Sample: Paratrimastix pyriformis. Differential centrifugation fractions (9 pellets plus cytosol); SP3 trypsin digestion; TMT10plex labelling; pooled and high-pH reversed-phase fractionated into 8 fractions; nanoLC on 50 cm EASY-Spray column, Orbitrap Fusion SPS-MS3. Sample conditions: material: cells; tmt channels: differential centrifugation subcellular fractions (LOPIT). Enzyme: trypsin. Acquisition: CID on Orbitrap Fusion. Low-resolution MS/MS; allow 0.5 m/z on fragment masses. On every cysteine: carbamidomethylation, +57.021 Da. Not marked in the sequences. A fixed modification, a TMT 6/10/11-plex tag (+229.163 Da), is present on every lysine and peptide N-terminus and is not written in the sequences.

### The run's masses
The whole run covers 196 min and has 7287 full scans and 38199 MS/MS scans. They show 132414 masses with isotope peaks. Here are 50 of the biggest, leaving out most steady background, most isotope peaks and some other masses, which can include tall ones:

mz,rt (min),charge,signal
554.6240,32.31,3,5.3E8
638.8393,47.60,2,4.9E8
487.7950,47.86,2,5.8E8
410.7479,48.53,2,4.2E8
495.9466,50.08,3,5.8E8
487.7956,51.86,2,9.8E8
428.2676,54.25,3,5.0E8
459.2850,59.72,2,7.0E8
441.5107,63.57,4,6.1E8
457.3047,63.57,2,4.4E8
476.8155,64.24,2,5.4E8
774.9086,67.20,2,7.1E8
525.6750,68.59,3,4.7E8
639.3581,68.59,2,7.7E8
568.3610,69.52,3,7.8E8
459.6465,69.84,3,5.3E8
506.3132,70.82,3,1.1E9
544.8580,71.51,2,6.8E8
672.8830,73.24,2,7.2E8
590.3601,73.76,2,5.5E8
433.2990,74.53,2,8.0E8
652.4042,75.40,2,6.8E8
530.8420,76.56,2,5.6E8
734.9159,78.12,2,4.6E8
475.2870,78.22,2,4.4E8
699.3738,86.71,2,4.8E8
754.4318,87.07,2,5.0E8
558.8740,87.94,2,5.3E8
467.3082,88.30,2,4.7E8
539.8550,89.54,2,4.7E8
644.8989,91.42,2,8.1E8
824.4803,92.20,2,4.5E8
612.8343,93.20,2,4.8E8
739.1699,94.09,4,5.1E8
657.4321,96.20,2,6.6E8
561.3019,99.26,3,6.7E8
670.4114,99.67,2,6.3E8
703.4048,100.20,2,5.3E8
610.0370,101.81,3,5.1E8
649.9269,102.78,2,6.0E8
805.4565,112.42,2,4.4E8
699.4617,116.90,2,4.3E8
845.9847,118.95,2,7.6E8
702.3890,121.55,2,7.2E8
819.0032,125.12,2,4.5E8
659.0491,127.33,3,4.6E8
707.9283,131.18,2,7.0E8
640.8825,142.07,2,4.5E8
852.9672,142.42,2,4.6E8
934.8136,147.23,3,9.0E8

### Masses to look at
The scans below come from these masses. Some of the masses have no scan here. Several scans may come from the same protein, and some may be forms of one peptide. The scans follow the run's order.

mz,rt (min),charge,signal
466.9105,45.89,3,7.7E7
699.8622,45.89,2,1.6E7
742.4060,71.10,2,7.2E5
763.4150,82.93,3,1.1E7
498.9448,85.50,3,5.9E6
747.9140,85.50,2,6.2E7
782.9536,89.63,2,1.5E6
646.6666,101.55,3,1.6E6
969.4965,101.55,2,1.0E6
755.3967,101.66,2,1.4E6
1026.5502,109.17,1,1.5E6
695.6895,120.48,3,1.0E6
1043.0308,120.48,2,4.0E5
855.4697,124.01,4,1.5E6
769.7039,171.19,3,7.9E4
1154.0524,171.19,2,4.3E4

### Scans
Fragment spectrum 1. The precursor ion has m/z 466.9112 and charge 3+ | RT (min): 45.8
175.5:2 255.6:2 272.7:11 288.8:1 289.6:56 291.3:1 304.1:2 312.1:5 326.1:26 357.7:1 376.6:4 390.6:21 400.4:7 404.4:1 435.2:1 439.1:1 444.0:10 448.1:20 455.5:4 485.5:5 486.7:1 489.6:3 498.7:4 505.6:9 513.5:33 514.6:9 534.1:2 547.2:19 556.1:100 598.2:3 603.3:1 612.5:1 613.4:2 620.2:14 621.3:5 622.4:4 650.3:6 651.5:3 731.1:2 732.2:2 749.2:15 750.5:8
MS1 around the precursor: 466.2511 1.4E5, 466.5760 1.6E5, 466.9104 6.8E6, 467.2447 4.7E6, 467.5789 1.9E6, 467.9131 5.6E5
Call: LGIHEDTDNR
Confidence in the match: 0.99
Not ruled out: nothing close
Source protein: Heat shock cognate protein 80 (PAPYR_10230, A0ABQ8UAM0)
Ions assigned: y2 = 289.6, b4^2+ = 326.1, b5^2+ = 390.6, b2 = 400.4, y7^2+ = 444.0, b6^2+ = 448.1, a3 = 485.5, b7^2+ = 498.7, y4 = 505.6, b3 = 513.5, b3 M+1 = 514.6, b8-H2O^2+ = 547.2, b8^2+ = 556.1, y5 = 620.2, y5 M+1 = 621.3, b4 = 650.3, y6 = 749.2

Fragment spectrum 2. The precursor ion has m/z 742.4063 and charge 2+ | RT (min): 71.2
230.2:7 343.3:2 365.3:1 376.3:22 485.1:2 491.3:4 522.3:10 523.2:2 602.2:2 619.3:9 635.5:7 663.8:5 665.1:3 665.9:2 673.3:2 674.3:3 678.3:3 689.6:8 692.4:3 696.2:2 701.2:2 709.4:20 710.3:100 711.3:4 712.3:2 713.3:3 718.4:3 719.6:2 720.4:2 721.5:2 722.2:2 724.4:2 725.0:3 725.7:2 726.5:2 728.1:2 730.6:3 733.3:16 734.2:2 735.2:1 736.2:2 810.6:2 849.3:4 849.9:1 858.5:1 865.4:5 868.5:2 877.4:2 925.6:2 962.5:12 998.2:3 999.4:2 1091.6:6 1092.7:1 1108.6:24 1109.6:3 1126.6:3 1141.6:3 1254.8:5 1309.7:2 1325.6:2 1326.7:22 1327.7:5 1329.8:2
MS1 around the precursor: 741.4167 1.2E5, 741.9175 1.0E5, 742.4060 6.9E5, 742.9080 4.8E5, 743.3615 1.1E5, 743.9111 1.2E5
Call: YELTEQDK
Confidence in the match: 0.99
Not ruled out: nothing close
Source protein: Cell division control protein 31 (PAPYR_12409, A0ABQ8U476)
Ions assigned: a1 = 365.3, y1 = 376.3, y2 = 491.3, b2 = 522.3, b2 M+1 = 523.2, y3 = 619.3, b3 = 635.5, b4-H2O = 718.4, prec-H2O^2+ = 733.3, y5 = 849.3, b5 = 865.4, y6 = 962.5, b7 = 1108.6, b7 M+1 = 1109.6

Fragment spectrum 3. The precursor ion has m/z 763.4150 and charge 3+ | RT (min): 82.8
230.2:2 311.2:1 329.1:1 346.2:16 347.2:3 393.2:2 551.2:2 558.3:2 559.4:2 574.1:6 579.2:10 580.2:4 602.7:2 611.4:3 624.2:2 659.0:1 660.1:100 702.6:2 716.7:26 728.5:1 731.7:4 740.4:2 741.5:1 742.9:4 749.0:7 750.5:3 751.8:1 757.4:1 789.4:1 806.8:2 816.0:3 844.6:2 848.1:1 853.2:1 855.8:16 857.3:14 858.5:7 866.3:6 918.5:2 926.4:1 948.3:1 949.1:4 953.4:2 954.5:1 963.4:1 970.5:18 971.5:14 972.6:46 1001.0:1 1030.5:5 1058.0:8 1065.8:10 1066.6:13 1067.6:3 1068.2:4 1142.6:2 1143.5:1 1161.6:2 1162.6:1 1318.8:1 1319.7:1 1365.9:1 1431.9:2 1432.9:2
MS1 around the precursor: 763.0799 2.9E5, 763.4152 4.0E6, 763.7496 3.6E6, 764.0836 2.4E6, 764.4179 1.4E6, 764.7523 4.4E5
Call: YGEPLKGDIPTTPDGNR
Confidence in the match: 0.99
Not ruled out: nothing close
Source protein: Choline transporter-like protein (PAPYR_9666, A0ABQ8U7T5)
Ions assigned: y3 = 346.2, a3 = 551.2, y5 = 558.3, b6^2+ = 574.1, b3 = 579.2, b3 M+1 = 580.2, b8^2+ = 660.1, b9^2+ = 716.7, y12^2+ = 750.5, y14^2+ = 855.8, y8 = 857.3, b12^2+ = 866.3, y9 = 970.5, y9 M+1 = 971.5, b16^2+ = 1058.0

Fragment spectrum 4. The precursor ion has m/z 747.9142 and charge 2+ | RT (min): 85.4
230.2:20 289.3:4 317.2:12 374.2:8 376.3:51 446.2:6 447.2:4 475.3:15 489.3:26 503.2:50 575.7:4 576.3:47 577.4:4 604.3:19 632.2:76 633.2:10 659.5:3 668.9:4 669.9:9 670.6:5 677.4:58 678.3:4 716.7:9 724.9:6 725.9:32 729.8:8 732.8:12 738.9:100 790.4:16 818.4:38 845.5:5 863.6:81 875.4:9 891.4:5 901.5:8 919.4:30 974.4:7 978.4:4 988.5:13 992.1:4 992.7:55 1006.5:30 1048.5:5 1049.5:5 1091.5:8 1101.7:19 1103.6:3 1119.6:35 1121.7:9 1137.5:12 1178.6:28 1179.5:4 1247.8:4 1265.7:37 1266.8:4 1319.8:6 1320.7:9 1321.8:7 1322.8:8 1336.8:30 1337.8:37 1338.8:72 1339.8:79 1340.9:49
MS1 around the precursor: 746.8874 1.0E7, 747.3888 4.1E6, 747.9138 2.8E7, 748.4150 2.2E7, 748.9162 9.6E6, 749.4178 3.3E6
Call: SGEEWTSLK
Confidence in the match: 0.99
Not ruled out: nothing close
Source protein: Heat shock cognate protein 80 (PAPYR_10230, A0ABQ8UAM0)
Ions assigned: a1 = 289.3, b1 = 317.2, b2 = 374.2, y1 = 376.3, a3 = 475.3, y2 = 489.3, b3 = 503.2, y3 = 576.3, y3 M+1 = 577.4, a4 = 604.3, b4 = 632.2, b4 M+1 = 633.2, y4-H2O = 659.5, y4 = 677.4, y4 M+1 = 678.3, prec-H2O^2+ = 738.9, a5 = 790.4, b5 = 818.4, y5-H2O = 845.5, y5 = 863.6, a6 = 891.4, b6-H2O = 901.5, b6 = 919.4, y6-H2O = 974.4, a7 = 978.4, b7-H2O = 988.5, y6 = 992.7, b7 = 1006.5, a8 = 1091.5, b8-H2O = 1101.7, y7-H2O = 1103.6, b8 = 1119.6, y7 = 1121.7, y8 = 1178.6, y8 M+1 = 1179.5

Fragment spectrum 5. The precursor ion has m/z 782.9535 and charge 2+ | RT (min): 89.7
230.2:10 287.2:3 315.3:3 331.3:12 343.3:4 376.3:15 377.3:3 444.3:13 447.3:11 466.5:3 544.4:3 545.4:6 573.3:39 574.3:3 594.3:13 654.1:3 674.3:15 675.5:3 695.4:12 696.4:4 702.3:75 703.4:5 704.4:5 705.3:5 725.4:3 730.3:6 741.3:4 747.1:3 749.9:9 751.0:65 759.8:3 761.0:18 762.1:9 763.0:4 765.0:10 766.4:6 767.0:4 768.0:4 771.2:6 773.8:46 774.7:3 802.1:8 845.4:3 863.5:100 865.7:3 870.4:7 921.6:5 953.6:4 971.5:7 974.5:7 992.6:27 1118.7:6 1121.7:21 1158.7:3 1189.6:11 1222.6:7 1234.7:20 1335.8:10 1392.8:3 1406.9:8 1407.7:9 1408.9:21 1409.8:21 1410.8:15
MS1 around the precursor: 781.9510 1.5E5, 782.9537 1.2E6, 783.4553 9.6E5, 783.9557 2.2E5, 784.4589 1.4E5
Call: TLEEPATFAK
Confidence in the match: 0.99
Not ruled out: nothing close
Source protein: Heat shock cognate protein 80 (PAPYR_10230, A0ABQ8UAM0)
Ions assigned: b1 = 331.3, y1 = 376.3, y1 M+1 = 377.3, b2 = 444.3, y2 = 447.3, a3 = 545.4, b3 = 573.3, b3 M+1 = 574.3, y3 = 594.3, a4 = 674.3, y4 = 695.4, y4 M+1 = 696.4, b4 = 702.3, b4 M+1 = 703.4, y5 = 766.4, prec-H2O^2+ = 773.8, y6 = 863.5, b6 = 870.4, b7-H2O = 953.6, b7 = 971.5, y7-H2O = 974.5, y7 = 992.6, b8 = 1118.7, y8 = 1121.7, b9 = 1189.6, y9 = 1234.7

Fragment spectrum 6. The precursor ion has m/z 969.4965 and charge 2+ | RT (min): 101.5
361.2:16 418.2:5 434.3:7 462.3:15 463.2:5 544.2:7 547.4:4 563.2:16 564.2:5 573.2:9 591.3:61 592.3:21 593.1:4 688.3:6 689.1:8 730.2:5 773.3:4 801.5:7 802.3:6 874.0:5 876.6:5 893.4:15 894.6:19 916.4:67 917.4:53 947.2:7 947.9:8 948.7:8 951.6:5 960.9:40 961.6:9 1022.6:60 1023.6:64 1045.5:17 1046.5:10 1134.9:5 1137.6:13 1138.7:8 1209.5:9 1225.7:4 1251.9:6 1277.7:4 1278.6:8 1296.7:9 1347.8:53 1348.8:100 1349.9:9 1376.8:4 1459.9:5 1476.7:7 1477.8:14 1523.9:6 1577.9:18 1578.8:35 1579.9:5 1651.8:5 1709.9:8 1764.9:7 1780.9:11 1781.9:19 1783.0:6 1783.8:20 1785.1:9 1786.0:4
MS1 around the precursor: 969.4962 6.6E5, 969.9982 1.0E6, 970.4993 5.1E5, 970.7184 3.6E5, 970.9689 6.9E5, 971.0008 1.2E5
Call: MTEPIDEYSVQQLR
Confidence in the match: 0.99
Not ruled out: nothing close
Source protein: Heat shock cognate protein 80 (PAPYR_10230, A0ABQ8UAM0)
Ions assigned: b1 = 361.2, a2 = 434.3, b2 = 462.3, b2 M+1 = 463.2, y4 = 544.2, a3 = 563.2, b3-H2O = 573.2, b3 = 591.3, b3 M+1 = 592.3, b4 = 688.3, b5 = 801.5, y7-NH3 = 876.6, y7 = 893.4, b6 = 916.4, prec-H2O^2+ = 960.9, y8 = 1022.6, b7 = 1045.5, b7 M+1 = 1046.5, y9 = 1137.6, y9 M+1 = 1138.7, b9-H2O = 1277.7, b9-NH3 = 1278.6, y11 = 1347.8, b10-H2O = 1376.8, y12-NH3 = 1459.9, y12 = 1476.7, y13 = 1577.9

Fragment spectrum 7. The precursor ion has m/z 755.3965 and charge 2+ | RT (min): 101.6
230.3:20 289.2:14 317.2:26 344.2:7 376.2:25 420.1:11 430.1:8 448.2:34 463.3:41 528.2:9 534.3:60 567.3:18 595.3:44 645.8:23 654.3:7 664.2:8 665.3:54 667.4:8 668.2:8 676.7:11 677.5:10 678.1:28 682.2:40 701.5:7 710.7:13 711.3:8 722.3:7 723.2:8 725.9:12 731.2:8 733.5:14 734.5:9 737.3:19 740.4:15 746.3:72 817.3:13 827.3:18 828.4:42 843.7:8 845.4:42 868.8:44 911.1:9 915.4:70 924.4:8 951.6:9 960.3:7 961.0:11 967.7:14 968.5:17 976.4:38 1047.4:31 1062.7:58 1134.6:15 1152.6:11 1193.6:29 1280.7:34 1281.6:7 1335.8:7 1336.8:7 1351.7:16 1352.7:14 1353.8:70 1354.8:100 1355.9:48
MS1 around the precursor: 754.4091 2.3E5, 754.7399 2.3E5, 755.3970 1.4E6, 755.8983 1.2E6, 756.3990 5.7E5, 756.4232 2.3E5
Call: SMFSYMASK
Confidence in the match: 0.99
Not ruled out: nothing close
Source protein: Heat shock cognate protein 80 (PAPYR_10230, A0ABQ8UAM0)
Ions assigned: a1 = 289.2, b1 = 317.2, y1 = 376.2, a2 = 420.1, b2-H2O = 430.1, b2 = 448.2, y2 = 463.3, y3 = 534.3, a3 = 567.3, b3 = 595.3, a4 = 654.3, b4-H2O = 664.2, y4 = 665.3, b4 = 682.2, prec-H2O^2+ = 746.3, b5-H2O = 827.3, y5 = 828.4, b5 = 845.4, y6 = 915.4, b6 = 976.4, b7 = 1047.4, y7 = 1062.7, b8 = 1134.6, y8 = 1193.6

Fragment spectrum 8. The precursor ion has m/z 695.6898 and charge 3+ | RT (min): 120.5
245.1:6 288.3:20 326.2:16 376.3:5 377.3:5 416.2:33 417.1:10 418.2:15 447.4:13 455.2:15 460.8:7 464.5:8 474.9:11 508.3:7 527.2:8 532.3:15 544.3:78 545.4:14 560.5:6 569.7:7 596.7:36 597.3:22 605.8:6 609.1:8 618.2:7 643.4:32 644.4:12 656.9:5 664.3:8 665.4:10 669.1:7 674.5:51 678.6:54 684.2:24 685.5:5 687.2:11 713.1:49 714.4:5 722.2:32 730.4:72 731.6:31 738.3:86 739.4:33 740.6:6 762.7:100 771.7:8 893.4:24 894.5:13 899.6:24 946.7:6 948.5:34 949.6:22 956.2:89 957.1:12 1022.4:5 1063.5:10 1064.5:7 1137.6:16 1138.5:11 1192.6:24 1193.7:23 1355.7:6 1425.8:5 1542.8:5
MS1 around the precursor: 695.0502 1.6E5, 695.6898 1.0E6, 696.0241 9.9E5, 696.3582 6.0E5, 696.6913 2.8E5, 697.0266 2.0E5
Against scan 6, the neutral mass is about 147.07 Da heavier. Recurring here: scan 6's y4, y7, y8 and y9. Moved by the same mass: that scan's b1 to 508.3 (b2 here), b3 to 738.3 (b4 here), b5 to 948.5 (b6 here), b6 to 1063.5 (b7 here), b7 to 1192.6 (b8 here).
Call: FMTEPIDEYSVQQLR
Confidence in the match: 0.99
Not ruled out: nothing close
Source protein: Heat shock cognate protein 80 (PAPYR_10230, A0ABQ8UAM0)
Ions assigned: y2 = 288.3, b1 = 377.3, y3 = 416.2, y3 M+1 = 417.1, b5^2+ = 418.2, y7^2+ = 447.4, b6^2+ = 474.9, b2 = 508.3, y4-NH3 = 527.2, b7^2+ = 532.3, y4 = 544.3, y4 M+1 = 545.4, y9-H2O^2+ = 560.5, b8^2+ = 596.7, y5 = 643.4, y5 M+1 = 644.4, y11-H2O^2+ = 665.4, y11^2+ = 674.5, b9^2+ = 678.6, b10-H2O^2+ = 713.1, b10^2+ = 722.2, y6 = 730.4, y6 M+1 = 731.6, b4 = 738.3, b4 M+1 = 739.4, y7 = 893.4, y7 M+1 = 894.5, b13^2+ = 899.6, b6 = 948.5, b6 M+1 = 949.6, b14^2+ = 956.2, y8 = 1022.4, b7 = 1063.5, b7 M+1 = 1064.5, y9 = 1137.6, y9 M+1 = 1138.5, b8 = 1192.6, b8 M+1 = 1193.7, b9 = 1355.7

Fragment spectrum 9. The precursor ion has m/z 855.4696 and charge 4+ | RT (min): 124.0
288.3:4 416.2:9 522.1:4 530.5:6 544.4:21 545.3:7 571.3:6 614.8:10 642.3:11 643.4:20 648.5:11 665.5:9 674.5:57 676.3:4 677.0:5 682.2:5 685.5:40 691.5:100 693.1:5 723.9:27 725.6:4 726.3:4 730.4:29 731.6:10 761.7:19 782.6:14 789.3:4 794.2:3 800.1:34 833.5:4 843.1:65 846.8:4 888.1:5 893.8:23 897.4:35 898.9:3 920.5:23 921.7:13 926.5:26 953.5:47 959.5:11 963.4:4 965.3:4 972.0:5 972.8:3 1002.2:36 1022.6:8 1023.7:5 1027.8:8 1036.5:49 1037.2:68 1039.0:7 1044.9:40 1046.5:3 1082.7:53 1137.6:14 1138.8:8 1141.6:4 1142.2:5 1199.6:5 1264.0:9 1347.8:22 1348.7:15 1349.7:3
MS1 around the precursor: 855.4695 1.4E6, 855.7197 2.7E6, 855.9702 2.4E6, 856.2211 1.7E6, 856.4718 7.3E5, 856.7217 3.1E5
Against scan 8, the neutral mass is about 1333.80 Da heavier. Shared peaks include scan 8's y2, y3, y4, y5, y6, y8, y9 and y11^2+. Shifted by that mass, divided by the ion's charge: that scan's b8^2+ to 1264.0 (b15^2+ here).
Call: KKDYEVLFMTEPIDEYSVQQLR
Confidence in the match: 0.99
Not ruled out: nothing close
Source protein: Heat shock cognate protein 80 (PAPYR_10230, A0ABQ8UAM0)
Ions assigned: y2 = 288.3, y3 = 416.2, b3^2+ = 530.5, y4 = 544.4, y4 M+1 = 545.3, y5 = 643.4, y11-H2O^2+ = 665.5, y11^2+ = 674.5, b11^3+ = 691.5, b12^3+ = 723.9, y6 = 730.4, y6 M+1 = 731.6, b13^3+ = 761.7, b7^2+ = 782.6, y13^2+ = 789.3, b14^3+ = 800.1, b15^3+ = 843.1, b16^3+ = 897.4, b17^3+ = 926.5, b18^3+ = 959.5, b10^2+ = 972.0, b19^3+ = 1002.2, y8 = 1022.6, y8 M+1 = 1023.7, b11-H2O^2+ = 1027.8, b11^2+ = 1036.5, b20^3+ = 1044.9, b21^3+ = 1082.7, y9 = 1137.6, b15^2+ = 1264.0, y11 = 1347.8, y11 M+1 = 1348.7

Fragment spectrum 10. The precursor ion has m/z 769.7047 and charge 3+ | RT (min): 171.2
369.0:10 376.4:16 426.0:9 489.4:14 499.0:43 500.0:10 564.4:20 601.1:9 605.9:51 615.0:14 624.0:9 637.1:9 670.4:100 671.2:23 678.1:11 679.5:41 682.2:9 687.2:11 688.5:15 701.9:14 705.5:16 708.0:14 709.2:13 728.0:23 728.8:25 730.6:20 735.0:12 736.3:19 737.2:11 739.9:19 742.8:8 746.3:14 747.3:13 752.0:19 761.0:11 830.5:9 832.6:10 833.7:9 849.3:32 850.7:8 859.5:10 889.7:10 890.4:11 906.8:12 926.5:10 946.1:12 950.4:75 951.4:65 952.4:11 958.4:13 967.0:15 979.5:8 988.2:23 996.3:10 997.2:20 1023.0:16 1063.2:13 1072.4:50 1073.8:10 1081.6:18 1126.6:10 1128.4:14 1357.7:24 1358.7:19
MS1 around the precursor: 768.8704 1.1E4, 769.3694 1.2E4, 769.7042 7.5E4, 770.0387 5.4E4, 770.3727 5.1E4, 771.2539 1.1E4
Call: DYEVLFMTEPIDEYSVQ
Confidence in the match: 0.85
Not ruled out: nothing close
Source protein: Heat shock cognate protein 80 (PAPYR_10230, A0ABQ8UAM0)
Ions assigned: b6^2+ = 499.0, b8-H2O^2+ = 605.9, b8^2+ = 615.0, b9-H2O^2+ = 670.4, b9^2+ = 679.5, b10^2+ = 728.0, b4 = 736.3, b4 M+1 = 737.2, b5 = 849.3, b13^2+ = 906.8, y8 = 950.4, b14^2+ = 988.2, b16-H2O^2+ = 1072.4

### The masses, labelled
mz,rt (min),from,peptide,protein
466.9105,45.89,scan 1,LGIHEDTDNR,Heat shock cognate protein 80 (A0ABQ8UAM0)
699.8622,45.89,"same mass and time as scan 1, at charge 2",LGIHEDTDNR,Heat shock cognate protein 80 (A0ABQ8UAM0)
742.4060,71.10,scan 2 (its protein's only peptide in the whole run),YELTEQDK,Cell division control protein 31 (A0ABQ8U476) (rests on one peptide)
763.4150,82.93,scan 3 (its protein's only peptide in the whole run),YGEPLKGDIPTTPDGNR,Choline transporter-like protein (A0ABQ8U7T5) (rests on one peptide)
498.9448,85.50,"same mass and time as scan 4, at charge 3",SGEEWTSLK,Heat shock cognate protein 80 (A0ABQ8UAM0)
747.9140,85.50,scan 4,SGEEWTSLK,Heat shock cognate protein 80 (A0ABQ8UAM0)
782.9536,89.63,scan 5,TLEEPATFAK,Heat shock cognate protein 80 (A0ABQ8UAM0)
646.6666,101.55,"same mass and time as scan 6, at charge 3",MTEPIDEYSVQQLR,Heat shock cognate protein 80 (A0ABQ8UAM0)
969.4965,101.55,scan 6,MTEPIDEYSVQQLR,Heat shock cognate protein 80 (A0ABQ8UAM0)
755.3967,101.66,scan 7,SMFSYMASK,Heat shock cognate protein 80 (A0ABQ8UAM0)
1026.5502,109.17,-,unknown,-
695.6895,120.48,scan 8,FMTEPIDEYSVQQLR,Heat shock cognate protein 80 (A0ABQ8UAM0)
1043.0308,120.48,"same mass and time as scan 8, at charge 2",FMTEPIDEYSVQQLR,Heat shock cognate protein 80 (A0ABQ8UAM0)
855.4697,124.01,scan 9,KKDYEVLFMTEPIDEYSVQQLR,Heat shock cognate protein 80 (A0ABQ8UAM0)
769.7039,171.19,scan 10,DYEVLFMTEPIDEYSVQ,Heat shock cognate protein 80 (A0ABQ8UAM0)
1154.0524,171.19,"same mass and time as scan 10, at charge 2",DYEVLFMTEPIDEYSVQ,Heat shock cognate protein 80 (A0ABQ8UAM0)

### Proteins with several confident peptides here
- Scans 1, 4, 5, 6, 7, 8, 9 and 10: 8 peptides of Heat shock cognate protein 80 (PAPYR_10230, A0ABQ8UAM0). These scans cover residues 424-433, 447-455, 490-511, 600-608 and 654-663 of its 721 residues.